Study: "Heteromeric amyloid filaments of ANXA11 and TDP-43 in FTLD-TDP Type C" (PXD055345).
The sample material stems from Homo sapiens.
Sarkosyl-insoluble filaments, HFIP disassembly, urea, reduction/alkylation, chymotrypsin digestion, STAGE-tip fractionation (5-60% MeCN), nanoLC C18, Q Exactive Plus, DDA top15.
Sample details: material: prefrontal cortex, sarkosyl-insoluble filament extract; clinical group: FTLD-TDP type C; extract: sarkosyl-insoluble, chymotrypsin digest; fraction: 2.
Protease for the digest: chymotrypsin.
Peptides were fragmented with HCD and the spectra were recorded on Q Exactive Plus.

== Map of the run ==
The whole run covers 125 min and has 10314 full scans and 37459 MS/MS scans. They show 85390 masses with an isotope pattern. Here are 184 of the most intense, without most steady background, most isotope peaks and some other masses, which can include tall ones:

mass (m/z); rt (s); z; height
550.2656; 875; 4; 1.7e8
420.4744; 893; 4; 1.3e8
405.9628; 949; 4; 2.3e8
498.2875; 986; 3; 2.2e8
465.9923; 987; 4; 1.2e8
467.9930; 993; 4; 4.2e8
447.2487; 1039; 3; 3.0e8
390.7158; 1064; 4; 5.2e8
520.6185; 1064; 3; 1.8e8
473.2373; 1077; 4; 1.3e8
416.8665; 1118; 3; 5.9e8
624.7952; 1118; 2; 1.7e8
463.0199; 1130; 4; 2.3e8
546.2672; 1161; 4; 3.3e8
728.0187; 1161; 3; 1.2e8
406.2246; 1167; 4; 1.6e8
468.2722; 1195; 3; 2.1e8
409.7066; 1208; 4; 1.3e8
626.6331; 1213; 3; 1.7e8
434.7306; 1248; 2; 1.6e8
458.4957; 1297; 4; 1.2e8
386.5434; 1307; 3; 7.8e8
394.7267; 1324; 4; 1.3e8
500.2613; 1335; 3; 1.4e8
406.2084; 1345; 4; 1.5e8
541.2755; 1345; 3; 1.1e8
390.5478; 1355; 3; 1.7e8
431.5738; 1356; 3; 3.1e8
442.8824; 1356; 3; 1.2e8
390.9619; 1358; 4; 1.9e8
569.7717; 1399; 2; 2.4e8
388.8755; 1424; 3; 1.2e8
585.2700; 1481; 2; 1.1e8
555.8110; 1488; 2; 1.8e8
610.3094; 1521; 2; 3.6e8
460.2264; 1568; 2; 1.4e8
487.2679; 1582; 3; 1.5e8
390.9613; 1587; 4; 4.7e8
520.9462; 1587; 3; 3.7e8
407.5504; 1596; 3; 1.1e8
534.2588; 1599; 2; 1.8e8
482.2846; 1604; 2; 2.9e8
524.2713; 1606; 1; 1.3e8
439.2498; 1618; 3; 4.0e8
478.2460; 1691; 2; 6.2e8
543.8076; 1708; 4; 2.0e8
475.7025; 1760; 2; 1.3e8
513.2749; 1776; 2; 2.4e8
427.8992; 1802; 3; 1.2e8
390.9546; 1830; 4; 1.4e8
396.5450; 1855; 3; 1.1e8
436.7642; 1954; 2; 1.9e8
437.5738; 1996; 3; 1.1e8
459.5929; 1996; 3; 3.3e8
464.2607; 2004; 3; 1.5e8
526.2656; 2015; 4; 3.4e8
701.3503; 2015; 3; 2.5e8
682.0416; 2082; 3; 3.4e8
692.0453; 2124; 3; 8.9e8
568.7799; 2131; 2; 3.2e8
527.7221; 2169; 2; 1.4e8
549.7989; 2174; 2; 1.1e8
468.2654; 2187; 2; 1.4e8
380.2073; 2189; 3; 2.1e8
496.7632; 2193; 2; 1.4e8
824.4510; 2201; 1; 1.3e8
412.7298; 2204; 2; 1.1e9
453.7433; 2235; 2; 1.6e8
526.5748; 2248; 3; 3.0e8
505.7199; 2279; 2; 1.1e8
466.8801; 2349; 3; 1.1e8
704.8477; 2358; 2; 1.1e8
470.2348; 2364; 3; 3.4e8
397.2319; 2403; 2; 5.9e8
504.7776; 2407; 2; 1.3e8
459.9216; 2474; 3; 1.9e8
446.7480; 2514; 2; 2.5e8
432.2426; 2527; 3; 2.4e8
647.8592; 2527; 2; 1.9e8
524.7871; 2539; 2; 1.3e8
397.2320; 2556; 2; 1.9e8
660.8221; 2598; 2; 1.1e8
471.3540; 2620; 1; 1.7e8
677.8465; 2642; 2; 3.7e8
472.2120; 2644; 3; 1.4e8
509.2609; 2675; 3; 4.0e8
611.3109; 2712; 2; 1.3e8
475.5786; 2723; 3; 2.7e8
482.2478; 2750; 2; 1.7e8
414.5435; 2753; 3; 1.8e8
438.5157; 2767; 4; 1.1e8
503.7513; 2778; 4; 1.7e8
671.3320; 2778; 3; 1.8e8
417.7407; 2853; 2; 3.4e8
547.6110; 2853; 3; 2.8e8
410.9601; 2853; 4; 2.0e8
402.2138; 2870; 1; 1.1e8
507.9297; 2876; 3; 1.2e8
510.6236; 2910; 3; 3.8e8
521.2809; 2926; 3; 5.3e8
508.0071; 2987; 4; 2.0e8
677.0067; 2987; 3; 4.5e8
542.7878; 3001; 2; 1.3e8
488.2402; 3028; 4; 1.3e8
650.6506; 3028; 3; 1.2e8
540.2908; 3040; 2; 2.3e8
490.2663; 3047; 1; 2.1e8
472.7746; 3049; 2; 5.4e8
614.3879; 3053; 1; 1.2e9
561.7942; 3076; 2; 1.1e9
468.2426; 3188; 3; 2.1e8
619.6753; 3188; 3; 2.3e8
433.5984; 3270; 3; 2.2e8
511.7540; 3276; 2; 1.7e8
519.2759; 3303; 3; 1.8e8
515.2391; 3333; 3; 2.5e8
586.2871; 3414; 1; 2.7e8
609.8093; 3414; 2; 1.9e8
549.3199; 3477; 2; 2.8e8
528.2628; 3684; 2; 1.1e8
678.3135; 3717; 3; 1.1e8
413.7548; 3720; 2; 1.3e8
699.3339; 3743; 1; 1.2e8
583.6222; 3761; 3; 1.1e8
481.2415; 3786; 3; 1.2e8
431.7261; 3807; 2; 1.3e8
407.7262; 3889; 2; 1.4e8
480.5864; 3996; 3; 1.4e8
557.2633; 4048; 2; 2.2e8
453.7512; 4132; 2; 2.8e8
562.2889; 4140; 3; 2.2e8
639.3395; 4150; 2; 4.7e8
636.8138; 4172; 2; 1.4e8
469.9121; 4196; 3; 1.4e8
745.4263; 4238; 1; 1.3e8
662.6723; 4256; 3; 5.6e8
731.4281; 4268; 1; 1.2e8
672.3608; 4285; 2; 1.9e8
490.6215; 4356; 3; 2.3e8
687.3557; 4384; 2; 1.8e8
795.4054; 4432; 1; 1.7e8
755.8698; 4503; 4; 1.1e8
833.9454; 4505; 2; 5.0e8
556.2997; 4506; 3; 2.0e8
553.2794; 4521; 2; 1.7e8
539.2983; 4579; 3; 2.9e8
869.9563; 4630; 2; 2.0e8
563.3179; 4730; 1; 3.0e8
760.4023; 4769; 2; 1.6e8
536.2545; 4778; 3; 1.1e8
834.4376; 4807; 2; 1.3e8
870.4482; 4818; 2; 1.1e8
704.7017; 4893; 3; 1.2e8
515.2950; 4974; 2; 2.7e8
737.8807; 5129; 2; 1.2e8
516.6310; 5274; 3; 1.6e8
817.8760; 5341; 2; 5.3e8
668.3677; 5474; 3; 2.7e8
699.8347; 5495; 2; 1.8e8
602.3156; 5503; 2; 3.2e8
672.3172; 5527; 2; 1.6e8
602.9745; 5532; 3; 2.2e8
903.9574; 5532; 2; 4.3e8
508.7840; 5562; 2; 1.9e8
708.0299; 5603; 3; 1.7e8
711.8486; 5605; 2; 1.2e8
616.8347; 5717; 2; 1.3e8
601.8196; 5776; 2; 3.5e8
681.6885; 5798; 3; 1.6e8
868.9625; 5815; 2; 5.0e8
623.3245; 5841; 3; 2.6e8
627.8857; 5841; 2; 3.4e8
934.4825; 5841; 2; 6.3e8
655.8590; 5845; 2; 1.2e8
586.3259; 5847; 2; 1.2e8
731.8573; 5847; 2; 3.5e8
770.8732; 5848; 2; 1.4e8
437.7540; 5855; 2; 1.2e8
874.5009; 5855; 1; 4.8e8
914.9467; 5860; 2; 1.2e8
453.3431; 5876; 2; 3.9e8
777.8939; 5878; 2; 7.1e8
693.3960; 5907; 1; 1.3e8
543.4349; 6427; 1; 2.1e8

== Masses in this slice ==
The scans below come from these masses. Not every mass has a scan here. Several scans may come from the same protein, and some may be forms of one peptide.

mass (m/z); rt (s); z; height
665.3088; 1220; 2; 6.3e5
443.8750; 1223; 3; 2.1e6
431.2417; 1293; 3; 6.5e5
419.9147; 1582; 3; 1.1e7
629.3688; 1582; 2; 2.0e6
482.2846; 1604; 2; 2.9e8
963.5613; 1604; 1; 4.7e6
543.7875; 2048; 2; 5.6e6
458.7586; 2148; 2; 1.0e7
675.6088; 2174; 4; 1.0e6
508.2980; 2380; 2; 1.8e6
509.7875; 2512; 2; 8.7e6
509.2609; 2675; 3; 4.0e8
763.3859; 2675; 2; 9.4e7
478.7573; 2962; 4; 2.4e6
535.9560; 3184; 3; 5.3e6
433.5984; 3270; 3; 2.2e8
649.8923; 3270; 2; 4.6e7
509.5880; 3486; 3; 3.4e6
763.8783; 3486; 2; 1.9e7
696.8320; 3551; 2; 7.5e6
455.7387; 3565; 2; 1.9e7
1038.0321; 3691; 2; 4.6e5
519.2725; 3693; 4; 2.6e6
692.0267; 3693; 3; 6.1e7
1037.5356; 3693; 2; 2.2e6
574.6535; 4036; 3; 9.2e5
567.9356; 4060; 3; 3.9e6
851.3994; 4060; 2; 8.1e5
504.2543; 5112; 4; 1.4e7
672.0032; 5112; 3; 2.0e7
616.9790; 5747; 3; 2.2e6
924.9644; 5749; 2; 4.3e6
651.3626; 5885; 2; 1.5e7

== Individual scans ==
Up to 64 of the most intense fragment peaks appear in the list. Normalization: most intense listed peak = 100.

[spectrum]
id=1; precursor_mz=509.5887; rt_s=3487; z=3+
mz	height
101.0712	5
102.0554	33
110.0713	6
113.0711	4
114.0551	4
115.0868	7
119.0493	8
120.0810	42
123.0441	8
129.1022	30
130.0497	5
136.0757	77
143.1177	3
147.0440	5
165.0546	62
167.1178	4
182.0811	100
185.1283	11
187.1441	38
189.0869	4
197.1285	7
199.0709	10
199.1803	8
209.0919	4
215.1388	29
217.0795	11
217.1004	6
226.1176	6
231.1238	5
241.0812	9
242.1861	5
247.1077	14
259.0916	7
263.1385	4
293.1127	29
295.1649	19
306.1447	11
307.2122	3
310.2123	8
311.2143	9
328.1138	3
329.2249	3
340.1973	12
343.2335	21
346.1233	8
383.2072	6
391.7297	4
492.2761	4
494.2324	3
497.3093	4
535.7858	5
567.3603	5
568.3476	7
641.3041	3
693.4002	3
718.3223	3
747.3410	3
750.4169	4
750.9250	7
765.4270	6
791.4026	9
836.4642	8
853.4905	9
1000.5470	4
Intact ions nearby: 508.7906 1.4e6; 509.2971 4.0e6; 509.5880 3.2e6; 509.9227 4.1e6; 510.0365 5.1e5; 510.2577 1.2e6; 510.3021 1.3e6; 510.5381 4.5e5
Peak identities: {"y1+ +Y": 182.0811, "b2+ +KI": 242.1861, "b3+ +T": 343.2335, "b5+ +PG": 497.3093, "b6+ +A": 568.3476, "b8++ +R(cit)G": 391.7297, "b9+ +A": 853.4905, "b10+ +F": 1000.5470, "y2-H2O+": 293.1127, "b8-NH3+": 765.4270, "b9-NH3+": 836.4642, "b11-NH3++": 535.7858, "internal IT-CO": 187.1441, "internal IT-H2O": 197.1285, "internal IT": 215.1388, "internal PGA": 226.1176, "internal EE-H2O": 241.0812, "internal EE": 259.0916, "internal AFS": 306.1447, "internal SEE-H2O": 328.1138, "internal SEE": 346.1233, "imm E": 102.0554, "imm F": 120.0810, "imm Y": 136.0757}
Candidates:
#1 KITPGAR(cit)GAFSEEY, 0.90

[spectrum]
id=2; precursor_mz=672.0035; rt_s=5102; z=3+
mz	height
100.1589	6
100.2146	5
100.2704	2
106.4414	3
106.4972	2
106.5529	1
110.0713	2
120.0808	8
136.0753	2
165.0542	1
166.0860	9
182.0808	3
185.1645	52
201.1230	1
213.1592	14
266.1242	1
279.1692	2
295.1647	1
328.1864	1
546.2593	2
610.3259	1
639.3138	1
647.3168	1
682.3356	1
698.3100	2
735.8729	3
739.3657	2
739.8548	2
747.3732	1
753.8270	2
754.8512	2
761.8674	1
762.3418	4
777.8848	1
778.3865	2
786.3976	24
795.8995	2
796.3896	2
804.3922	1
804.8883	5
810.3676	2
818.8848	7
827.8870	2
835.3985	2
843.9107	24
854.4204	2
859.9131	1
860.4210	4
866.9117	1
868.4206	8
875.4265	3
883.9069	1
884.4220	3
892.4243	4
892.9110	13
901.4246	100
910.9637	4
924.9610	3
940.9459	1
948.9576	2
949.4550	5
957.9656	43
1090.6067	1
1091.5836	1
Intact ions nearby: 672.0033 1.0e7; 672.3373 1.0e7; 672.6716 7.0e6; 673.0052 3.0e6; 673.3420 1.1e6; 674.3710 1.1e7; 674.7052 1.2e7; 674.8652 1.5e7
Peak identities: {"y1+ +F": 166.0860, "y2+ +L": 279.1692, "y8+": 1090.6067, "y9++ +E": 610.3259, "y11++ +NH": 735.8729, "y12++ +T": 786.3976, "y13++ +D": 843.9107, "y14++ +D": 901.4246, "y15++ +L": 957.9656, "b2+ +VL": 213.1592, "b3+ +D": 328.1864, "b13++": 804.3922, "b14++ +Q": 868.4206, "b15++ +L": 924.9610, "y12-NH3++": 777.8848, "y13-NH3++": 835.3985, "y14-H2O++": 892.4243, "y14-NH3++": 892.9110, "y15-H2O++": 948.9576, "y15-NH3++": 949.4550, "b14-NH3++": 859.9131, "a2+": 185.1645, "imm H": 110.0713, "imm F": 120.0808, "y12-NH3++ isotope": 778.3865}
Candidates:
#1 VLDDTNHERERLEQLF, 0.99

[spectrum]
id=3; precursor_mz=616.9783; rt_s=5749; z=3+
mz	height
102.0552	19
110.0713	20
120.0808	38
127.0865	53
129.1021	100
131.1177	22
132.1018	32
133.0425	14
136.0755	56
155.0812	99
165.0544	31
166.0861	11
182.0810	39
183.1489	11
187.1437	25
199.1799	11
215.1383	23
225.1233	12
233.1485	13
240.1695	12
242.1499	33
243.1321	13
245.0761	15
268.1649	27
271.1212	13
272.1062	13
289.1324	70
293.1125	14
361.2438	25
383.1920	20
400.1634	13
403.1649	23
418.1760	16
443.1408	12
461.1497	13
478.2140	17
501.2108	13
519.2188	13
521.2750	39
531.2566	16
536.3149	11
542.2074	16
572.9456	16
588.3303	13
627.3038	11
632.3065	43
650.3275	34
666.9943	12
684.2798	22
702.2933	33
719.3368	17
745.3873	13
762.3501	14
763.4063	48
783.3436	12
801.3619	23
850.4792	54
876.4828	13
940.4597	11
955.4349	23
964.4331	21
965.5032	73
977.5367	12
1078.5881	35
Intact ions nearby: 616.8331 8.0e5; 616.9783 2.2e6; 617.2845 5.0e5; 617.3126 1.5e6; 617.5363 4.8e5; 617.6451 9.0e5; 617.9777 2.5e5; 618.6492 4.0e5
Peak identities: {"y1+ +L": 132.1018, "y2+ +T": 233.1485, "y3+ +K": 361.2438, "y4+ +C(cam)": 521.2750, "y6+ +LE": 763.4063, "y7+ +L": 876.4828, "y8+ +T": 977.5367, "b2+ +LQ": 242.1499, "b6+": 702.2933, "b7+ +V": 801.3619, "y2-H2O+": 215.1383, "y5-H2O+": 632.3065, "y6-H2O+": 745.3873, "b2-NH3+": 225.1233, "b6-H2O+": 684.2798, "b7-H2O+": 783.3436, "b9-H2O+": 955.4349, "internal EC(cam)K-H2O": 400.1634, "internal LEC(cam)": 403.1649, "internal EC(cam)K": 418.1760, "internal DEDT": 461.1497, "internal EC(cam)KT": 519.2188, "internal LEC(cam)K": 531.2566, "imm E": 102.0552, "imm C(cam)": 133.0425}
Candidates:
#1 LQDEDTVATLLEC(cam)KTL, 0.99
Apparently also in the isolation window: GPLDSLNTRLF (2+), giving b2+ 155.0812, y1+ 166.0861, b3+ 268.1649, b4+ 383.1920, y4+ 536.3149, y7+ 850.4792, y8+ 965.5032, y9+ 1078.5881

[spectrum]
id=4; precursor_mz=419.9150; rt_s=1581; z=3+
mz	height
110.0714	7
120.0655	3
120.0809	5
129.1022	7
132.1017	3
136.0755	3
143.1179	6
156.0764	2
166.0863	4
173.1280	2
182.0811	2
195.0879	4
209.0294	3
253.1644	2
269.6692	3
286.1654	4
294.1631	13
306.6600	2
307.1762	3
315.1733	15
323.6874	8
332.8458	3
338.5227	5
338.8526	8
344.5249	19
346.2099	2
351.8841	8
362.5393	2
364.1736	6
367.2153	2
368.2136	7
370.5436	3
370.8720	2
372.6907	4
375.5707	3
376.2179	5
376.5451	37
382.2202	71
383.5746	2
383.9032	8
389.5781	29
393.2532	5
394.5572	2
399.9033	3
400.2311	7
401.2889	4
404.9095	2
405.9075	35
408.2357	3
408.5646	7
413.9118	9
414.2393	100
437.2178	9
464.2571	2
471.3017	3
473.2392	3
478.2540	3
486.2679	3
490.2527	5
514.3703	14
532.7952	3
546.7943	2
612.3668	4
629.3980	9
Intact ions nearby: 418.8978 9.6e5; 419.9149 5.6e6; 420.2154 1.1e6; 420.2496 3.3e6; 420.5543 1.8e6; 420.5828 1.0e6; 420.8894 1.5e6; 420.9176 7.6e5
Peak identities: {"y1+ +L": 132.1017, "y3+ +RI": 401.2889, "y4+ +I": 514.3703, "y5+ +D": 629.3980, "y6++ +R": 393.2532, "y7++ +R": 471.3017, "b3+ +C(cam)RR": 473.2392, "b4++ +R": 315.1733, "b5++ +D": 372.6907, "y5-NH3+": 612.3668, "b4-NH3++": 306.6600, "b5-NH3++": 364.1736, "parent-H2O+++": 413.9118, "parent-NH3+++": 414.2393}
Candidates:
#1 C(cam)RRRDIRIL, 0.99

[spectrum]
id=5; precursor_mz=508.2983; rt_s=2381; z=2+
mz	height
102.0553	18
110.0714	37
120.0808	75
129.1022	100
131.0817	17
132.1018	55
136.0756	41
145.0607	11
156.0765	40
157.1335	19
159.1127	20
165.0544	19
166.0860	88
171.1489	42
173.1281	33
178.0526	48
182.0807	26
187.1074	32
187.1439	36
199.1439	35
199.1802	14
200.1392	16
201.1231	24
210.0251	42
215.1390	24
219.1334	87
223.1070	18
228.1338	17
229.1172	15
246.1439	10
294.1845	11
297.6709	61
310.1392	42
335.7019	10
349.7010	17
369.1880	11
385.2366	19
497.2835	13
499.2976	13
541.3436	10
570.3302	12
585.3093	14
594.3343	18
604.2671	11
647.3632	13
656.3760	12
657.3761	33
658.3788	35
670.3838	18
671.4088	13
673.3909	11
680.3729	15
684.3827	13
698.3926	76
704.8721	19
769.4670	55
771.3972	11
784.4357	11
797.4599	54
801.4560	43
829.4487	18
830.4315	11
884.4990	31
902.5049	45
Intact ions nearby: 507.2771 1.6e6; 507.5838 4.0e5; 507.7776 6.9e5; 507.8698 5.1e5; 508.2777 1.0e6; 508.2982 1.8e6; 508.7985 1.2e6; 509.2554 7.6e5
Peak identities: {"y1+ +L": 132.1018, "y2+ +S": 219.1334, "y6+": 673.3909, "y7+ +Q": 801.4560, "y8+ +T": 902.5049, "b2+ +IT": 215.1390, "b4+ +QR": 499.2976, "b5+ +A": 570.3302, "b6+ +Q": 698.3926, "b6++": 349.7010, "b7+ +V": 797.4599, "b8+ +S": 884.4990, "y2-H2O+": 201.1231, "y6-NH3+": 656.3760, "y7-NH3+": 784.4357, "a2+": 187.1439, "a7+": 769.4670}
Candidates:
#1 ITQRAQVSL, 0.99

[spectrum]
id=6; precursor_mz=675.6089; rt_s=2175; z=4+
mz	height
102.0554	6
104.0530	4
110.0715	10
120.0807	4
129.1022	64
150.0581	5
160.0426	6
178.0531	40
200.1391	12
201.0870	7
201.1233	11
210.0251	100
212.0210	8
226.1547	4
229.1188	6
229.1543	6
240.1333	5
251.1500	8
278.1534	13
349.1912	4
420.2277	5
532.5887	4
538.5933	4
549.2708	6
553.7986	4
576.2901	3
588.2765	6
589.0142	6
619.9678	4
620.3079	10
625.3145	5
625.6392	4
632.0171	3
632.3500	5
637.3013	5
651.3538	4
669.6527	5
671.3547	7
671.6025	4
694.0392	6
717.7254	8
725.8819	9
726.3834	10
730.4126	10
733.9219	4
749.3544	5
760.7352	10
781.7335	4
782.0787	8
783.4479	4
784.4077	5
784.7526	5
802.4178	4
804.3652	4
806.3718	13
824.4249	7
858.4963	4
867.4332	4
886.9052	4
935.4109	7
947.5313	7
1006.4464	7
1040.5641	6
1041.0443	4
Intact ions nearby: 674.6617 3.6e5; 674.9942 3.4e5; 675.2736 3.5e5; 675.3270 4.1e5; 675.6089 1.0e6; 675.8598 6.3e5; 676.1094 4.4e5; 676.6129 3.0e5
Peak identities: {"y1+ +M": 150.0581, "y2+ +K": 278.1534, "y3+ +A": 349.1912, "y4+ +A": 420.2277, "y5+ +E": 549.2708, "y6+ +A": 620.3079, "y7+ +E": 749.3544, "y8+ +G": 806.3718, "y9+ +E": 935.4109, "y10+ +A": 1006.4464, "y21+++": 781.7335, "y22+++ +K": 824.4249, "b2+ +VE": 229.1188, "b12++": 733.9219, "b13++ +V": 783.4479, "b15+++ +QA": 589.0142, "b16++ +E": 947.5313, "b16+++": 632.0171, "b18++ +GE": 1040.5641, "b18+++": 694.0392, "b19+++ +A": 717.7254, "b20+++ +E": 760.7352, "b21+++ +A": 784.4077, "a2+": 201.1233, "parent-NH3++++": 671.3547, "imm E": 102.0554, "imm M": 104.0530, "b16+++ isotope": 632.3500, "parent-NH3++++ isotope": 671.6025}
Candidates:
#1 VEKAKQEQRQKIVQAEGEAEAAKM, 0.99

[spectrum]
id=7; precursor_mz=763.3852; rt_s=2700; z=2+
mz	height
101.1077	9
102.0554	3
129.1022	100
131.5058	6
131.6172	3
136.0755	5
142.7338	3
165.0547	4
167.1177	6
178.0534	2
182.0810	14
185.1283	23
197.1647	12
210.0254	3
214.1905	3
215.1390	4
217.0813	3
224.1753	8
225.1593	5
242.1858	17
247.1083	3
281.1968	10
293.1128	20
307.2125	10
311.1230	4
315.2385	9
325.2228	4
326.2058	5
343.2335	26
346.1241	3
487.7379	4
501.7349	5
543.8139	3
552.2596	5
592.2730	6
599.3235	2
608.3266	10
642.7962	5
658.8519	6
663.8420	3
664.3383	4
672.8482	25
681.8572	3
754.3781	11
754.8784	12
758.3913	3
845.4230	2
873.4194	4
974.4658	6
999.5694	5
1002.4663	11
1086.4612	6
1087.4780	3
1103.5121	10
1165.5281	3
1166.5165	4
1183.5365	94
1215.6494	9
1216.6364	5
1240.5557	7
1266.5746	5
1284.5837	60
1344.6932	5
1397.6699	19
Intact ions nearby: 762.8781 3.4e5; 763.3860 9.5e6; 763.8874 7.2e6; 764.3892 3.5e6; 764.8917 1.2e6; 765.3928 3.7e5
Relative to scan 1, the neutral mass is about 0.99 Da lighter. The peaks in common include scan 1's b2+, b3+ and y1+. Shifted by that mass: that scan's b10+ to 999.5694.
Peak identities: {"y1+ +Y": 182.0810, "y2+ +E": 311.1230, "y11+": 1183.5365, "y11++": 592.2730, "y12+ +T": 1284.5837, "y12++": 642.7962, "y13+ +I": 1397.6699, "b2+ +KI": 242.1858, "b3+ +T": 343.2335, "b10+": 999.5694, "b12+ +SE": 1215.6494, "b12++": 608.3266, "b13+ +E": 1344.6932, "b13++": 672.8482, "y2-H2O+": 293.1128, "y11-H2O+": 1165.5281, "y11-NH3+": 1166.5165, "y12-H2O+": 1266.5746, "b2-H2O+": 224.1753, "b2-NH3+": 225.1593, "b3-H2O+": 325.2228, "b3-NH3+": 326.2058, "b12-H2O++": 599.3235, "b13-H2O++": 663.8420, "b13-NH3++": 664.3383, "a1+": 101.1077, "a2+": 214.1905, "a3+": 315.2385, "parent-H2O++": 754.3781, "parent-NH3++": 754.8784, "internal IT": 215.1390, "internal SE": 217.0813, "internal SEE": 346.1241, "imm E": 102.0554, "imm Y": 136.0755}
Candidates:
#1 KITPGARGAFSEEY, 0.99

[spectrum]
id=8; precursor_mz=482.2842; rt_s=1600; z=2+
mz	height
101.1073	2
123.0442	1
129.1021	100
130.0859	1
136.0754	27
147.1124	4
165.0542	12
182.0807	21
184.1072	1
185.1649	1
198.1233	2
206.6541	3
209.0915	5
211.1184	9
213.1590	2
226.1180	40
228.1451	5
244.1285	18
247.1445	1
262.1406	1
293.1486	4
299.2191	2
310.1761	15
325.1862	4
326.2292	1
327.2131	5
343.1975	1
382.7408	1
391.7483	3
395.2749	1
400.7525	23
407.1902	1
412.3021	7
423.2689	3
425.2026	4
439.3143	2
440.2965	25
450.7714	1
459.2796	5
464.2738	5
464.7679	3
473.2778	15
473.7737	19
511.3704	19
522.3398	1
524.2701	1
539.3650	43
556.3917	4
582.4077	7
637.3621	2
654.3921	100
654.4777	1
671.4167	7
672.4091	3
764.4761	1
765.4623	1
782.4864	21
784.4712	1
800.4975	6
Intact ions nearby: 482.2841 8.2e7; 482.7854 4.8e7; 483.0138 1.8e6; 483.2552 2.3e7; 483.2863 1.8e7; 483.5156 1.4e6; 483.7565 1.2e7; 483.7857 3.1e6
Peak identities: {"y1+ +Y": 182.0807, "y2+ +K": 310.1761, "y3+ +D": 425.2026, "y4+ +V": 524.2701, "b2+ +AR": 228.1451, "b3+ +V": 327.2131, "b4+ +I": 440.2965, "b5+ +V": 539.3650, "b6+ +D": 654.3921, "b7+ +K": 782.4864, "b7++": 391.7483, "y2-NH3+": 293.1486, "y3-H2O+": 407.1902, "b2-NH3+": 211.1184, "b4-NH3+": 423.2689, "b5-NH3+": 522.3398, "b7-H2O+": 764.4761, "b7-NH3+": 765.4623, "b7-H2O++": 382.7408, "a3+": 299.2191, "a4+": 412.3021, "a5+": 511.3704, "parent-H2O++": 473.2778, "parent-NH3++": 473.7737, "internal VI-CO": 185.1649, "internal VI": 213.1590, "internal DK": 244.1285, "internal VDK": 343.1975, "imm K": 101.1073, "imm Y": 136.0754}
Candidates:
#1 ARVIVDKY, 0.99

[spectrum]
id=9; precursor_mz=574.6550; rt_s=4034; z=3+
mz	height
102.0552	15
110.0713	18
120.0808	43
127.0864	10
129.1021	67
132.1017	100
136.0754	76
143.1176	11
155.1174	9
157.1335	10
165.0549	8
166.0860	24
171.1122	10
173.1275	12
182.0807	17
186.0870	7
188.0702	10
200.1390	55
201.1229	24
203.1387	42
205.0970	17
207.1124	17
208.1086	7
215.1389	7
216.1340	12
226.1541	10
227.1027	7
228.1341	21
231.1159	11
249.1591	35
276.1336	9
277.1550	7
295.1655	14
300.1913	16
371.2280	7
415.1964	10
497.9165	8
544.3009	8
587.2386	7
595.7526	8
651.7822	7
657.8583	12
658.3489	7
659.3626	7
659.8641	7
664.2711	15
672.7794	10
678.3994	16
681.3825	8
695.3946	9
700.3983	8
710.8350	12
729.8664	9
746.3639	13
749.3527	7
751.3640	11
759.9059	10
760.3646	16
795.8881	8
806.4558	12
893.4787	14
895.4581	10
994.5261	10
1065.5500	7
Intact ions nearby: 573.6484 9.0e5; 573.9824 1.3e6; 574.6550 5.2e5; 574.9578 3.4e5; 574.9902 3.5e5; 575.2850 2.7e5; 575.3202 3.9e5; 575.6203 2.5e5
Peak identities: {"y1+ +L": 132.1017, "y2+ +Y": 295.1655, "y5+ +NRI": 678.3994, "y6+ +Q": 806.4558, "y7+ +S": 893.4787, "y8+ +T": 994.5261, "y9+ +A": 1065.5500, "b2+ +NI": 228.1341, "b5+ +SKT": 544.3009, "b12++": 657.8583, "y2-H2O+": 277.1550, "y12-H2O++": 695.3946, "a2+": 200.1390, "imm Y": 136.0754}
Candidates:
#1 NISKTIATSQNRIYL, 0.99

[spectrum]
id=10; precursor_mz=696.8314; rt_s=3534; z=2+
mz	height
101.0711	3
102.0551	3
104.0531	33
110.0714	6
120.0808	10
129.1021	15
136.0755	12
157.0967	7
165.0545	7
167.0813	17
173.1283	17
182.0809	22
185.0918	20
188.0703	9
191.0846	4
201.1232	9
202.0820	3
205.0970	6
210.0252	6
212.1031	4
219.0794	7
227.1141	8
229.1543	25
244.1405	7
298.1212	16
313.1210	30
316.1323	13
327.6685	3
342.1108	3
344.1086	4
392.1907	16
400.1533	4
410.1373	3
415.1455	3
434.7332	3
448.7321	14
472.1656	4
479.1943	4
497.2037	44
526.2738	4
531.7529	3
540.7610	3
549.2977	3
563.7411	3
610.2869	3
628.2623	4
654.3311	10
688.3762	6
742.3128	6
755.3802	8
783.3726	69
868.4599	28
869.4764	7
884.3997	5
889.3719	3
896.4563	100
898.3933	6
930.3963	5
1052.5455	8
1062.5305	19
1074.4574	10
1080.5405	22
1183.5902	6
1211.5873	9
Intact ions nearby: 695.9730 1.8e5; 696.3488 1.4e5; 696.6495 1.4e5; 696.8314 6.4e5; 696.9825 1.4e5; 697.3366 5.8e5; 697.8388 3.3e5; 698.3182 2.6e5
Peak identities: {"y1+ +Y": 182.0809, "y2+ +M": 313.1210, "y3+ +S": 400.1533, "y4+ +P": 497.2037, "y5+ +L": 610.2869, "b2+ +SR": 244.1405, "b5+ +PNA": 526.2738, "b6+ +Q": 654.3311, "b6++": 327.6685, "b7+ +E": 783.3726, "b7++": 392.1907, "b8+ +L": 896.4563, "b8++": 448.7321, "b10+ +PS": 1080.5405, "b11+ +M": 1211.5873, "y4-H2O+": 479.1943, "b2-NH3+": 227.1141, "b10-H2O+": 1062.5305, "a7+": 755.3802, "a8+": 868.4599, "a10+": 1052.5455, "a11+": 1183.5902, "internal PS-CO": 157.0967, "internal PS-H2O": 167.0813, "internal PS": 185.0918, "internal SM-CO": 191.0846, "internal PN": 212.1031, "internal SM": 219.0794, "internal PSM-H2O": 298.1212, "internal PSM": 316.1323, "imm Q": 101.0711, "imm E": 102.0551, "imm M": 104.0531, "imm Y": 136.0755}
Candidates:
#1 SRPNAQELPSMY, 0.99

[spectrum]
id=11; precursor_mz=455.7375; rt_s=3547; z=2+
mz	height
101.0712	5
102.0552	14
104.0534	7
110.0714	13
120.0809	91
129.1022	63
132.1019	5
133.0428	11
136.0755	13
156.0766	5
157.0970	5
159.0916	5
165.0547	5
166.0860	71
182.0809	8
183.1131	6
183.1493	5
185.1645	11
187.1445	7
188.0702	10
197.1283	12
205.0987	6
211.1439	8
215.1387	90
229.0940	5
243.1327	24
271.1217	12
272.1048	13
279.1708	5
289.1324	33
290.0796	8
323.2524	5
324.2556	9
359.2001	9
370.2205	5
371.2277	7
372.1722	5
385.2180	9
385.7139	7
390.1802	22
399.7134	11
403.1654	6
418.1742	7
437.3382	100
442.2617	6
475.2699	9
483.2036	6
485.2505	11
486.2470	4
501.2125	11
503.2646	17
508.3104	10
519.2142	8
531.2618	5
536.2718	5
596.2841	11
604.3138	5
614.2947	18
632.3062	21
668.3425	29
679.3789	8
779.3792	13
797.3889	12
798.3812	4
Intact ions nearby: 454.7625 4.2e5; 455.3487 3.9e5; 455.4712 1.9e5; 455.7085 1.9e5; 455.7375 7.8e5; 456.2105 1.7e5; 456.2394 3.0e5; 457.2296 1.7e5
Peak identities: {"y1+ +F": 166.0860, "y2+ +L": 279.1708, "y4+ +KT": 508.3104, "y5+ +C(cam)": 668.3425, "y6+ +E": 797.3889, "b2+ +LE": 243.1327, "b3+ +C(cam)": 403.1654, "b4+ +K": 531.2618, "b5+ +T": 632.3062, "y6-H2O+": 779.3792, "b5-H2O+": 614.2947, "a2+": 215.1387, "a4+": 503.2646, "a5+": 604.3138, "internal C(cam)KT-H2O": 372.1722, "internal C(cam)KT": 390.1802, "internal EC(cam)K": 418.1742, "imm E": 102.0552, "imm F": 120.0809, "imm C(cam)": 133.0428}
Candidates:
#1 LEC(cam)KTLF, 0.99

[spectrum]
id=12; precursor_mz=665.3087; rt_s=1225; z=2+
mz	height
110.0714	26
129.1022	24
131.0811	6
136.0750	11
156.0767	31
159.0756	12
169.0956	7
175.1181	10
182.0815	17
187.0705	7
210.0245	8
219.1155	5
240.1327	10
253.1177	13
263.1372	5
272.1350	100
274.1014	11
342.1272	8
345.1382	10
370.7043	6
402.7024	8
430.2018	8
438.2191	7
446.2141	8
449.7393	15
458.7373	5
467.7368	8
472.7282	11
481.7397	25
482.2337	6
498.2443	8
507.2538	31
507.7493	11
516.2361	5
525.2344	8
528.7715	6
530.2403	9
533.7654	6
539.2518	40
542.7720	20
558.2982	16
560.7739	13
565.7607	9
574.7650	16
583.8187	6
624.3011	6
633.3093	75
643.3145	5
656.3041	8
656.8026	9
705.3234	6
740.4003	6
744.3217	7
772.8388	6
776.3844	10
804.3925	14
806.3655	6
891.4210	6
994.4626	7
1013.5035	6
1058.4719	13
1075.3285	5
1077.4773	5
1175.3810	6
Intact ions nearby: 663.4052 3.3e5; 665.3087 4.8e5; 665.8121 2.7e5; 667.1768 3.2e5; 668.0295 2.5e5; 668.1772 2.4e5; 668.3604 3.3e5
Peak identities: {"y1+ +Y": 182.0815, "y2+ +A": 253.1177, "y10+": 1058.4719, "b2+ +RD": 272.1350, "b4+ +GT": 430.2018, "b5+ +K": 558.2982, "b6+ +M(ox)": 705.3234, "b7+ +V": 804.3925, "b7++": 402.7024, "b8+ +S": 891.4210, "b8++": 446.2141, "b9++ +A": 481.7397, "b10+ +D": 1077.4773, "b10++": 539.2518, "b11++ +A": 574.7650, "b7-CH4SO+": 740.4003, "b9-H2O++": 472.7282, "b10-H2O++": 530.2403, "b11-H2O++": 565.7607, "parent-CH4SO++": 633.3093, "parent-H2O++": 656.3041, "parent-NH3++": 656.8026, "internal GT-CO": 131.0811, "internal GT": 159.0756, "internal AD": 187.0705, "internal DGT": 274.1014, "internal SADA": 345.1382, "imm Y": 136.0750}
Candidates:
#1 RDGTKM(ox)VSADAY, 0.99

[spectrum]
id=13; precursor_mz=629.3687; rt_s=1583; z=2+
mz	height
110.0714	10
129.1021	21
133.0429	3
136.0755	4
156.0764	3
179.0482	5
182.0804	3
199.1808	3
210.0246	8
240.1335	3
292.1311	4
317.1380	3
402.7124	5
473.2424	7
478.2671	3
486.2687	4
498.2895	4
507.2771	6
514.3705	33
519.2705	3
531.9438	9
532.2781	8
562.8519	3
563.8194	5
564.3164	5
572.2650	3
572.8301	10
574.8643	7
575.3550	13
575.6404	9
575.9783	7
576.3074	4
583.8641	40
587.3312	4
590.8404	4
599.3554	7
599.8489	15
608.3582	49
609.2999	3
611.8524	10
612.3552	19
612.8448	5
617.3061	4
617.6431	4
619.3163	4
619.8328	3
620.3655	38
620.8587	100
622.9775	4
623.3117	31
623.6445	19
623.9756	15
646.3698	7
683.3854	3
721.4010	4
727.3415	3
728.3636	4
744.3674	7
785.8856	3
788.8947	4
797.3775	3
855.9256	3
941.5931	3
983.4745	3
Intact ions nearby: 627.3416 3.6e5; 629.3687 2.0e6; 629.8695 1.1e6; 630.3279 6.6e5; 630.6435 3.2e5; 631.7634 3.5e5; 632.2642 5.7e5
Peak identities: {"y4+": 514.3705, "y7+ +RRD": 941.5931, "b2+ +C(cam)R": 317.1380, "b3+ +R": 473.2424, "b5+ +RD": 744.3674, "b7++ +IR": 507.2771, "b8++ +I": 563.8194, "b5-NH3+": 727.3415, "a1+": 133.0429, "parent-H2O++": 620.3655, "parent-NH3++": 620.8587, "b8++ isotope": 564.3164}
Candidates:
#1 C(cam)RRRDIRIL, 0.95

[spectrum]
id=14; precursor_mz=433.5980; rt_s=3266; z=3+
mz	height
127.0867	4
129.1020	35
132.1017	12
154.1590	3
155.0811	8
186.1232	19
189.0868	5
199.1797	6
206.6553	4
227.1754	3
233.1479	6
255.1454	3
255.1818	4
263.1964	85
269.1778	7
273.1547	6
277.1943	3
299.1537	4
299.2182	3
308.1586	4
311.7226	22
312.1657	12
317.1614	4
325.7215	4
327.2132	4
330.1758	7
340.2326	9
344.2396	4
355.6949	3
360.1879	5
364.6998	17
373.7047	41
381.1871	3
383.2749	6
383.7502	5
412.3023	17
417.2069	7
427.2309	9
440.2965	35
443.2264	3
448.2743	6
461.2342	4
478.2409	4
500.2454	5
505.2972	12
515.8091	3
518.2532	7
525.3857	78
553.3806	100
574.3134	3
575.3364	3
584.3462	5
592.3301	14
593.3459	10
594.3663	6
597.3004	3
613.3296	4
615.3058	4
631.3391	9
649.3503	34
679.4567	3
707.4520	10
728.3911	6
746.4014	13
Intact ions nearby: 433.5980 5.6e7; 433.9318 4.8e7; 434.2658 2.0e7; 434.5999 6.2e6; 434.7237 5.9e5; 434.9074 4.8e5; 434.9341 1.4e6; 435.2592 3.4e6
Peak identities: {"y1+ +L": 132.1017, "y2+ +T": 233.1479, "y4+ +KS": 448.2743, "y5+ +G": 505.2972, "y6+ +S": 592.3301, "y7+ +G": 649.3503, "y8+ +P": 746.4014, "y8++": 373.7047, "y12++": 593.3459, "b2+ +IL": 227.1754, "b3+ +R": 383.2749, "b4+ +G": 440.2965, "b5+ +L": 553.3806, "b5++": 277.1943, "b6++ +P": 325.7215, "b7+ +G": 707.4520, "b12++": 584.3462, "y6-H2O+": 574.3134, "y7-H2O+": 631.3391, "y8-H2O+": 728.3911, "y8-H2O++": 364.6998, "b12-H2O++": 575.3364, "a2+": 199.1797, "a4+": 412.3023, "a5+": 525.3857, "a7+": 679.4567, "internal PG-CO": 127.0867, "internal PG": 155.0811, "internal GK": 186.1232, "internal ST": 189.0868, "internal SGK-H2O": 255.1454, "internal SGK": 273.1547, "internal LRG": 327.2132, "internal GSGK": 330.1758, "internal SGKS": 360.1879, "internal PGSGK": 427.2309}
Candidates:
#1 ILRGLPGSGKSTL, 0.99

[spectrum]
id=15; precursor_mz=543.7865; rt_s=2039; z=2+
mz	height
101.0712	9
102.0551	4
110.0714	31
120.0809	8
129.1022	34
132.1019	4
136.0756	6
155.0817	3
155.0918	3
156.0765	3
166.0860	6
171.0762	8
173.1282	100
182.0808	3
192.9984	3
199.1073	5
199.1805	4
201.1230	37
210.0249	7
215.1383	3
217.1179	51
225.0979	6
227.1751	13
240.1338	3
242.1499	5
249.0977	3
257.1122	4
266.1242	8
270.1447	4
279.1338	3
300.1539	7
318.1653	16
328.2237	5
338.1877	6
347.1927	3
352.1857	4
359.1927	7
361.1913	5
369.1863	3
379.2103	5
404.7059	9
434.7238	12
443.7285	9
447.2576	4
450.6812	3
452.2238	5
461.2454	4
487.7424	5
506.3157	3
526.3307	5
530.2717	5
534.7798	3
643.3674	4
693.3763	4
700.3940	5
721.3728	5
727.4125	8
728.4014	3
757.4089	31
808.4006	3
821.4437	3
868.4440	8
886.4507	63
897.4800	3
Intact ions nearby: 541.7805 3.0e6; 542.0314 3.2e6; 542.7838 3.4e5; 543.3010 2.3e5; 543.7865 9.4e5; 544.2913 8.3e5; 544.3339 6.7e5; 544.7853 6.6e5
Peak identities: {"y1+ +F": 166.0860, "y5+": 643.3674, "y6+ +G": 700.3940, "y7+ +G": 757.4089, "y7++": 379.2103, "y8+ +E": 886.4507, "y8++": 443.7285, "b2+ +TV": 201.1230, "b7++": 369.1863, "b8+ +A": 808.4006, "b8++": 404.7059, "b9++ +I": 461.2454, "y8-H2O+": 868.4440, "y8-H2O++": 434.7238, "a2+": 173.1282, "parent-H2O++": 534.7798, "imm E": 102.0551, "imm H": 110.0714, "imm F": 120.0809}
Candidates:
#1 TVEGGHRAIF, 0.99

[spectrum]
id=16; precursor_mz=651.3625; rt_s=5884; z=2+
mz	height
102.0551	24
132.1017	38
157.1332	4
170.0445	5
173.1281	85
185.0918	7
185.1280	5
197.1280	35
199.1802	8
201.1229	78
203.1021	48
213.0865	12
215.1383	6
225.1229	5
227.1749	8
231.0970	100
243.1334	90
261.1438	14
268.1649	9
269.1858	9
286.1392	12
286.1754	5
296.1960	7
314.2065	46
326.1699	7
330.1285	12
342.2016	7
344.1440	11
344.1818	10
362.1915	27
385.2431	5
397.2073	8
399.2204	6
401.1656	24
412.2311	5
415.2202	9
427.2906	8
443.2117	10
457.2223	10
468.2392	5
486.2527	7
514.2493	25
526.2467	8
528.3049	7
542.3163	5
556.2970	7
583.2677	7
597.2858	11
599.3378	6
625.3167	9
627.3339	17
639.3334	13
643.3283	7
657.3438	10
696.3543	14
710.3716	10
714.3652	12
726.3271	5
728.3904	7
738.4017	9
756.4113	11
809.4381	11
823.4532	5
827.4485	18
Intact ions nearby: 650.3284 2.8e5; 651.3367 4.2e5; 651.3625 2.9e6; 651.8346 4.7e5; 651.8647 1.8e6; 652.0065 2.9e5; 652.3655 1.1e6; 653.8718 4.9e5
Peak identities: {"y1+ +L": 132.1017, "y2+ +E": 261.1438, "y3+ +T": 362.1915, "b2+ +SL": 201.1229, "b3+ +I": 314.2065, "b4+ +L": 427.2906, "b5+ +D": 542.3163, "b6+ +D": 657.3438, "b7+ +V": 756.4113, "b8+ +A": 827.4485, "y2-H2O+": 243.1334, "y3-H2O+": 344.1818, "y5-H2O+": 528.3049, "b3-H2O+": 296.1960, "b6-H2O+": 639.3334, "b7-H2O+": 738.4017, "b8-H2O+": 809.4381, "a2+": 173.1281, "internal AI-CO": 157.1332, "internal AI": 185.1280, "internal IT-H2O": 197.1280, "internal LI-CO": 199.1802, "internal TE-CO": 203.1021, "internal TE-H2O": 213.0865, "internal IT": 215.1383, "internal LI": 227.1749, "internal TE": 231.0970, "internal AIT-H2O": 268.1649, "internal DVA": 286.1392, "internal AIT": 286.1754, "internal DDV": 330.1285, "internal ILD": 342.2016, "internal LDD": 344.1440, "internal VAIT": 385.2431, "internal DVAI": 399.2204, "internal DDVA": 401.1656, "internal AITE": 415.2202, "internal LDDV": 443.2117, "imm E": 102.0551}
Candidates:
#1 SLILDDVAITEL, 0.99

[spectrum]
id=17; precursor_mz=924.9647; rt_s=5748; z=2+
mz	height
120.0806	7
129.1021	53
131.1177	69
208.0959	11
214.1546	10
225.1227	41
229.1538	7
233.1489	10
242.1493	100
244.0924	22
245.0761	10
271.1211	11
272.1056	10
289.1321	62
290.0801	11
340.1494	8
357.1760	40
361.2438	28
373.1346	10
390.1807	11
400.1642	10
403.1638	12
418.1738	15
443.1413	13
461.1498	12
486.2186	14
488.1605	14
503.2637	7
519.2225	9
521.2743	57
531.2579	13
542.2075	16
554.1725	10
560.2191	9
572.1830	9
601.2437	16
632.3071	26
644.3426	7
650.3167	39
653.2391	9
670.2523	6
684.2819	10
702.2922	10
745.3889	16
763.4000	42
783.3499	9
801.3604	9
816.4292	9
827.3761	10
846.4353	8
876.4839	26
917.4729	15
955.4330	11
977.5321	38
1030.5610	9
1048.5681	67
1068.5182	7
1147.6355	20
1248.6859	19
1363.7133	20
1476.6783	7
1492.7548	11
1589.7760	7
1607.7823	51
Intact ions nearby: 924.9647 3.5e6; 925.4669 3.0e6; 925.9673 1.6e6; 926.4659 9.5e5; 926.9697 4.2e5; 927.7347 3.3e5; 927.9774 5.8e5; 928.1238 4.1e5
The same neutral mass as scan 3, at another charge and at about the same time. Shared peaks include that scan's b6+, b7+, y2+, y3+, y4+, y6+, y7+ and y8+.
Peak identities: {"y2+ +TL": 233.1489, "y3+ +K": 361.2438, "y4+ +C(cam)": 521.2743, "y5+ +E": 650.3167, "y6+ +L": 763.4000, "y7+ +L": 876.4839, "y8+ +T": 977.5321, "y9+ +A": 1048.5681, "y10+ +V": 1147.6355, "y11+ +T": 1248.6859, "y12+ +D": 1363.7133, "y13+ +E": 1492.7548, "y14+ +D": 1607.7823, "b2+ +LQ": 242.1493, "b3+ +D": 357.1760, "b4+ +E": 486.2186, "b5+ +D": 601.2437, "b6+ +T": 702.2922, "b7+ +V": 801.3604, "y4-H2O+": 503.2637, "y5-H2O+": 632.3071, "y6-H2O+": 745.3889, "y9-H2O+": 1030.5610, "y14-H2O+": 1589.7760, "b2-NH3+": 225.1227, "b3-NH3+": 340.1494, "b6-H2O+": 684.2819, "b7-H2O+": 783.3499, "b9-H2O+": 955.4330, "b10-H2O+": 1068.5182, "a2+": 214.1546, "internal QD": 244.0924, "internal DE": 245.0761, "internal C(cam)K": 289.1321, "internal EC(cam)": 290.0801, "internal QDE": 373.1346, "internal C(cam)KT": 390.1807, "internal EC(cam)K-H2O": 400.1642, "internal LEC(cam)": 403.1638, "internal EC(cam)K": 418.1738, "internal DEDT": 461.1498, "internal QDED": 488.1605, "internal EC(cam)KT": 519.2225, "internal LEC(cam)K": 531.2579}
Candidates:
#1 LQDEDTVATLLEC(cam)KTL, 0.99

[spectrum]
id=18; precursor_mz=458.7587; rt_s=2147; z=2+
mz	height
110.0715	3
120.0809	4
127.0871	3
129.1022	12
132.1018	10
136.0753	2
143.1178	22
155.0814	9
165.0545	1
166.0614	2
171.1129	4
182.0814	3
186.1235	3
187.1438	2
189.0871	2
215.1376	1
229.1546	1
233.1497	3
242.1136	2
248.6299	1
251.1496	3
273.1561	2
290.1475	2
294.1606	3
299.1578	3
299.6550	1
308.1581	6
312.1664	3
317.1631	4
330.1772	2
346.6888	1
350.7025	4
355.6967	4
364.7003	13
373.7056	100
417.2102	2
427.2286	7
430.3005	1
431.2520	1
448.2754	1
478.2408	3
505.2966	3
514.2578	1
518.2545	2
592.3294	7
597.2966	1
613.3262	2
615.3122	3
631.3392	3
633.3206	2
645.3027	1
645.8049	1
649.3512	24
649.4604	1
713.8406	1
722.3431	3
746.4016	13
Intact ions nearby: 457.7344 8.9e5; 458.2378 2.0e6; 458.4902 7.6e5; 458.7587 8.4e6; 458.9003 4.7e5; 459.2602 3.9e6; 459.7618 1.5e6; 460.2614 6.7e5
Compared with scan 14, the neutral mass is about 382.27 Da lighter. Shared peaks include scan 14's y1+, y2+, y4+, y5+, y6+, y7+, y8+ and y8++. Shifted by that mass: scan 14's b5+ to 171.1129 (b2+ here).
Peak identities: {"y1+ +L": 132.1018, "y2+ +T": 233.1497, "y4+ +KS": 448.2754, "y5+ +G": 505.2966, "y6+ +S": 592.3294, "y7+ +G": 649.3512, "y8+ +P": 746.4016, "y8++": 373.7056, "b2+ +GL": 171.1129, "y2-H2O+": 215.1376, "y4-NH3+": 431.2520, "y7-H2O+": 631.3392, "y8-H2O++": 364.7003, "a2+": 143.1178, "internal PG-CO": 127.0871, "internal PG": 155.0814, "internal GK": 186.1235, "internal ST": 189.0871, "internal PGS": 242.1136, "internal SGK": 273.1561, "internal GSGK": 330.1772, "internal PGSGK": 427.2286, "internal PGSGKS": 514.2578}
Candidates:
#1 GLPGSGKSTL, 0.99

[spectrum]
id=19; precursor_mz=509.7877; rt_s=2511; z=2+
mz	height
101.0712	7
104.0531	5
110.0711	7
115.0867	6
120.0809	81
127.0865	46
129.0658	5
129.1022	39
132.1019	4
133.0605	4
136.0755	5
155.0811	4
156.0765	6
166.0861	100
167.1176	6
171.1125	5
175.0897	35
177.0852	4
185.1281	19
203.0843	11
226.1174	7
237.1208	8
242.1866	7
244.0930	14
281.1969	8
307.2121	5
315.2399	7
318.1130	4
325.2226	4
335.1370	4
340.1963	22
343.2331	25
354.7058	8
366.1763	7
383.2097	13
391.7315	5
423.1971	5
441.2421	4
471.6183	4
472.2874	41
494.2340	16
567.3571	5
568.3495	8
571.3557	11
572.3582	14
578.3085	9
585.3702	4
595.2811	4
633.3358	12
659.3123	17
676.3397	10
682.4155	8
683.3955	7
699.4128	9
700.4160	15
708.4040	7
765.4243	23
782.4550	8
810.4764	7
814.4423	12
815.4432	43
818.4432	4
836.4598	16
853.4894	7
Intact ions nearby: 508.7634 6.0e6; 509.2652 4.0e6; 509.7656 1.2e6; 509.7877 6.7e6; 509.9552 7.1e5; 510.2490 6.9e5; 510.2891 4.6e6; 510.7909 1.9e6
Relative to scan 1, this peptide measures about 508.18 Da lighter. The peaks in common include that scan's b2+, b3+, b6+, b8++ and b9+.
Peak identities: {"y1+ +F": 166.0861, "y2+ +A": 237.1208, "y7+": 676.3397, "b2+ +KI": 242.1866, "b3+ +T": 343.2331, "b6+ +PGA": 568.3495, "b8+ +R(cit)G": 782.4550, "b8++": 391.7315, "b9+ +A": 853.4894, "y7-NH3+": 659.3123, "b3-H2O+": 325.2226, "b7-NH3+": 708.4040, "b7-NH3++": 354.7058, "b8-NH3+": 765.4243, "b8-NH3++": 383.2097, "b9-NH3+": 836.4598, "a3+": 315.2399, "internal GA-CO": 101.0712, "internal PG-CO": 127.0865, "internal GA": 129.0658, "internal PG": 155.0811, "internal PGA": 226.1174, "imm F": 120.0809}
Candidates:
#1 KITPGAR(cit)GAF, 0.90

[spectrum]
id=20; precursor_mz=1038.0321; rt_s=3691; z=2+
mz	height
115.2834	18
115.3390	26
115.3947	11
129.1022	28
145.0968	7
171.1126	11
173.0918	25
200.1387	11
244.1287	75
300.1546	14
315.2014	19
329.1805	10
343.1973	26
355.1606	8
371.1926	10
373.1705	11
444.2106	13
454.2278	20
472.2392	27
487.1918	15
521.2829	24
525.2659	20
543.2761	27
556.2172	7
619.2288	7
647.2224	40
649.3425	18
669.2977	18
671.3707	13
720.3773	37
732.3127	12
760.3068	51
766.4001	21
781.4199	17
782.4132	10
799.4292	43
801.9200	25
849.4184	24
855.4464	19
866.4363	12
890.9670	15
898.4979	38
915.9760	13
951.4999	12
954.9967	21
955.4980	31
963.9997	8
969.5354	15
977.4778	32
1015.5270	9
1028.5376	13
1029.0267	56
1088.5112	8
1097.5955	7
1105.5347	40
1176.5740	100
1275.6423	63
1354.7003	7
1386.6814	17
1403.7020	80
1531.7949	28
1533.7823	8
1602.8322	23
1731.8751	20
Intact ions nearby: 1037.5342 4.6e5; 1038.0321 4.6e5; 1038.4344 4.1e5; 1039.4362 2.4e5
Peak identities: {"y4+": 521.2829, "y5+ +Q": 649.3425, "y6+ +A": 720.3773, "y7+ +E": 849.4184, "y8+ +Q": 977.4778, "y9+ +Q": 1105.5347, "y10+ +A": 1176.5740, "y11+ +V": 1275.6423, "y12+ +Q": 1403.7020, "y13+ +K": 1531.7949, "y13++": 766.4001, "y14+ +A": 1602.8322, "y14++": 801.9200, "y15+ +E": 1731.8751, "y15++": 866.4363, "y16++ +V": 915.9760, "y17++ +A": 951.4999, "b2+ +TA": 173.0918, "b3+ +A": 244.1287, "b4+ +V": 343.1973, "b5+ +E": 472.2392, "b6+ +A": 543.2761, "b7+ +K": 671.3707, "b8+ +Q": 799.4292, "b9+ +V": 898.4979, "b10+ +A": 969.5354, "b11+ +Q": 1097.5955, "b13+ +QE": 1354.7003, "b16++ +AQR": 855.4464, "b17++ +A": 890.9670, "b18++ +Q": 954.9967, "y9-NH3+": 1088.5112, "y12-NH3+": 1386.6814, "b5-H2O+": 454.2278, "b6-H2O+": 525.2659, "b8-H2O+": 781.4199, "a2+": 145.0968, "a4+": 315.2014, "parent-H2O++": 1028.5376, "parent-NH3++": 1029.0267, "internal AV": 171.1126, "internal AK": 200.1387, "internal AVE": 300.1546, "internal EAK": 329.1805, "internal AAVE": 371.1926, "b18++ isotope": 955.4980}
Candidates:
#1 TAAVEAKQVAQQEAQRAQF selected as M+1, 0.90

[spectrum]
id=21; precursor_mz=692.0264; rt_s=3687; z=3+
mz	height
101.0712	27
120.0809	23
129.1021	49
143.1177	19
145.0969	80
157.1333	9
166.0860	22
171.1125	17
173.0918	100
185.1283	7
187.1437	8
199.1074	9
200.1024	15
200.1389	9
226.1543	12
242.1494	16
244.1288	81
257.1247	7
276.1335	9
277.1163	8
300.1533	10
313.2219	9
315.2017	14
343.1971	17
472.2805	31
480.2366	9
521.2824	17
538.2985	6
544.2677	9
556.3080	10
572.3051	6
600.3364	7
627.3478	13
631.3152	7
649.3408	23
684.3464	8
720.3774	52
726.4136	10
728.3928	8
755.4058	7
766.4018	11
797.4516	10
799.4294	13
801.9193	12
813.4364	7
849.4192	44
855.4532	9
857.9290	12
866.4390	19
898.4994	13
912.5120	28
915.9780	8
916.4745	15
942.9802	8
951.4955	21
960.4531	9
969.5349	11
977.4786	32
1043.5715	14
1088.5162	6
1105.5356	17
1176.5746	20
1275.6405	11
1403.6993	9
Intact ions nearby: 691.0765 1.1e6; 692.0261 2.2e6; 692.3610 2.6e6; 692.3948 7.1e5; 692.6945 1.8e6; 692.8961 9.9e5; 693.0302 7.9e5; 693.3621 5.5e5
Peak identities: {"y1+ +F": 166.0860, "y4+ +RAQ": 521.2824, "y5+ +Q": 649.3408, "y6+ +A": 720.3774, "y7+ +E": 849.4192, "y8+ +Q": 977.4786, "y9+ +Q": 1105.5356, "y10+ +A": 1176.5746, "y11+ +V": 1275.6405, "y12+ +Q": 1403.6993, "y13++ +K": 766.4018, "y14++ +A": 801.9193, "y15++ +E": 866.4390, "y16++ +V": 915.9780, "y17++ +A": 951.4955, "b2+ +TA": 173.0918, "b3+ +A": 244.1288, "b4+ +V": 343.1971, "b8+": 799.4294, "b9+ +V": 898.4994, "b10+ +A": 969.5349, "b16++": 855.4532, "y2-H2O+": 276.1335, "y2-NH3+": 277.1163, "y8-NH3+": 960.4531, "y8-H2O++": 480.2366, "y9-NH3+": 1088.5162, "y9-H2O++": 544.2677, "y15-NH3++": 857.9290, "y17-NH3++": 942.9802, "a2+": 145.0969, "a4+": 315.2017, "internal AV-CO": 143.1177, "internal AV": 171.1125, "internal AQ": 200.1024, "internal AK": 200.1389, "internal QQ": 257.1247, "internal AVE": 300.1533, "imm Q": 101.0712, "imm F": 120.0809, "y16++ isotope": 916.4745}
Candidates:
#1 TAAVEAKQVAQQEAQRAQF, 0.99
Apparently also in the isolation window: ALGVGASIKDPKDL (2+), giving b2+ 185.1283, b3+ 242.1494, b7+ 556.3080, b10+ 912.5120, y10+ 1043.5715

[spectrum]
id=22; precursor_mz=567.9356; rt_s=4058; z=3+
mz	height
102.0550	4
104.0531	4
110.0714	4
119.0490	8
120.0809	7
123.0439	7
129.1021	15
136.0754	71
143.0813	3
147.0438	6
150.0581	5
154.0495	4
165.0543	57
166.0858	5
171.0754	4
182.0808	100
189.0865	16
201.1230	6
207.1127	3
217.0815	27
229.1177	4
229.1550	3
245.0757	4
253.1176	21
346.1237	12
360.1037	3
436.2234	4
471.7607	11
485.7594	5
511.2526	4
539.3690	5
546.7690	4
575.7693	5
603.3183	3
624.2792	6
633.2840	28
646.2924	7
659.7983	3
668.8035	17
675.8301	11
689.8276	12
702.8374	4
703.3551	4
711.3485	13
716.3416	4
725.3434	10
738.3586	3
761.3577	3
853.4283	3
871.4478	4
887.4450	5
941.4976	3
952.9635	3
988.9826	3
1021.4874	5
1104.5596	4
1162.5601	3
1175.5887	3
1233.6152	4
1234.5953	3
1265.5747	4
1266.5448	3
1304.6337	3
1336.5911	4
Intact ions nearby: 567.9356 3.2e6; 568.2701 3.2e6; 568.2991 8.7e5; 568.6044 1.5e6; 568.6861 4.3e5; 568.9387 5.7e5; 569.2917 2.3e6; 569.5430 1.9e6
Peak identities: {"y1+ +Y": 182.0808, "y2+ +A": 253.1176, "b2+ +SE": 217.0815, "b3+ +E": 346.1237, "b8+": 1021.4874, "b8++": 511.2526, "b9++ +E": 575.7693, "b10+ +D": 1265.5747, "b10++": 633.2840, "b11++ +L": 689.8276, "b12++ +A": 725.3434, "y10-H2O+": 1175.5887, "b10-H2O++": 624.2792, "b12-H2O++": 716.3416, "a2+": 189.0865, "internal AA": 143.0813, "internal LD-CO": 201.1230, "internal LD": 229.1177, "internal DE": 245.0757, "internal DED": 360.1037, "imm E": 102.0550, "imm Y": 136.0754}
Candidates:
#1 SEEYKRLDEDLAAY, 0.99

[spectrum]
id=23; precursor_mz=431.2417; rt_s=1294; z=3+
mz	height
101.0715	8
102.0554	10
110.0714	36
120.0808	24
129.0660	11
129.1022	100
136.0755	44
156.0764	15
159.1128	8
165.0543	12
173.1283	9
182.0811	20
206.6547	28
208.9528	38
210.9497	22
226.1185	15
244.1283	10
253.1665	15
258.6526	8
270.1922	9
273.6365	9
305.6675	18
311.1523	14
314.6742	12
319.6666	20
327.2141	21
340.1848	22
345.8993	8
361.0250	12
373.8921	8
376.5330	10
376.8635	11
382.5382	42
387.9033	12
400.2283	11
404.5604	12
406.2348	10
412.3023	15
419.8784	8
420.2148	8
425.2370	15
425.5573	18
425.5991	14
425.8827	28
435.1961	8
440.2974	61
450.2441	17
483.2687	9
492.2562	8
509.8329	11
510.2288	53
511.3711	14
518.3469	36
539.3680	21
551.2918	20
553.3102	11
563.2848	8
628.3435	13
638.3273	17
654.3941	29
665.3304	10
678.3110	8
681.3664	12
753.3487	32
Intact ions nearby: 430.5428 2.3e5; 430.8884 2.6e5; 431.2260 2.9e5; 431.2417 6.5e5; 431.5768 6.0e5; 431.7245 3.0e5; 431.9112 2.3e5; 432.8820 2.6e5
Relative to scan 8, the neutral mass is about 328.15 Da heavier. Shared peaks include that scan's b3+, b4+, b5+ and b6+. Shifted by that mass: scan 8's y1+ to 510.2288 (y4+ here), y2+ to 638.3273 (y5+ here), y3+ to 753.3487 (y6+ here).
Peak identities: {"y4+": 510.2288, "y5+ +K": 638.3273, "y5++": 319.6666, "y6+ +D": 753.3487, "b3+ +ARV": 327.2141, "b4+ +I": 440.2974, "b5+ +V": 539.3680, "b6+ +D": 654.3941, "y5-NH3++": 311.1523, "a4+": 412.3023, "a5+": 511.3711, "parent-H2O+++": 425.2370, "internal YRD": 435.1961, "imm Y": 136.0755}
Candidates:
#1 ARVIVDKYRDG, 0.99

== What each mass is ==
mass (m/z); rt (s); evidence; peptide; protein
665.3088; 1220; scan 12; RDGTKM(ox)VSADAY; CNP
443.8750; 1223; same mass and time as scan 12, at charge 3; RDGTKM(ox)VSADAY; CNP
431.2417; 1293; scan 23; ARVIVDKYRDG; CNP
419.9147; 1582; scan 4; C(cam)RRRDIRIL; CNP
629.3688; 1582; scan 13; C(cam)RRRDIRIL; CNP
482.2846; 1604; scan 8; ARVIVDKY; CNP
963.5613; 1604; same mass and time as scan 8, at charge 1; ARVIVDKY; CNP
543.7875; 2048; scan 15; TVEGGHRAIF; PHB2
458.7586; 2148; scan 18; GLPGSGKSTL; CNP
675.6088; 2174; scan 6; VEKAKQEQRQKIVQAEGEAEAAKM; PHB2
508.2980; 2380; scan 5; ITQRAQVSL; PHB2
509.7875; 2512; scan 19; KITPGAR(cit)GAF; CNP
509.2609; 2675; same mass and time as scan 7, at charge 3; KITPGARGAFSEEY; CNP
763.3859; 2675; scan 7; KITPGARGAFSEEY; CNP
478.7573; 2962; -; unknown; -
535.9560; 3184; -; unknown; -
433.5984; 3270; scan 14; ILRGLPGSGKSTL; CNP
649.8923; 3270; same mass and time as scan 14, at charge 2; ILRGLPGSGKSTL; CNP
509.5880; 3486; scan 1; KITPGAR(cit)GAFSEEY; CNP
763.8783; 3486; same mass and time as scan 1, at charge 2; KITPGAR(cit)GAFSEEY; CNP
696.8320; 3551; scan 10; SRPNAQELPSMY; PHB2
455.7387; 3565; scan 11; LEC(cam)KTLF; CNP
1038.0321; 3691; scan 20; TAAVEAKQVAQQEAQRAQF selected as M+1; PHB2
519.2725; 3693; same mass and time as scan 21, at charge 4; TAAVEAKQVAQQEAQRAQF; PHB2
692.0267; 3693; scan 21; TAAVEAKQVAQQEAQRAQF; PHB2
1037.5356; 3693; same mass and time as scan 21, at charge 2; TAAVEAKQVAQQEAQRAQF; PHB2
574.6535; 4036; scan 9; NISKTIATSQNRIYL; PHB2
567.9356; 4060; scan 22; SEEYKRLDEDLAAY; CNP
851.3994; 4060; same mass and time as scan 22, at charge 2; SEEYKRLDEDLAAY; CNP
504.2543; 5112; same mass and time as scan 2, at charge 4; VLDDTNHERERLEQLF; CNP
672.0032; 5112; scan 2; VLDDTNHERERLEQLF; CNP
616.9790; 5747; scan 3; LQDEDTVATLLEC(cam)KTL; CNP
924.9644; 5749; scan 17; LQDEDTVATLLEC(cam)KTL; CNP
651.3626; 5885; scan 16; SLILDDVAITEL; PHB2

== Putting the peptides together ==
- Scans 1, 2, 3, 4, 7, 8, 11, 12, 13, 14, 17, 18, 19, 22 and 23: 12 peptides of 2',3'-cyclic-nucleotide 3'-phosphodiesterase (CNP, P09543). These scans cover residues 37-135 of its 421 residues.
- Scans 5, 6, 9, 10, 15, 16, 20 and 21: 7 peptides of Prohibitin-2 (PHB2, Q99623). These scans cover residues 42-51, 110-121, 154-162, 176-187, 194-212, 214-237 and 259-273 of its 299 residues.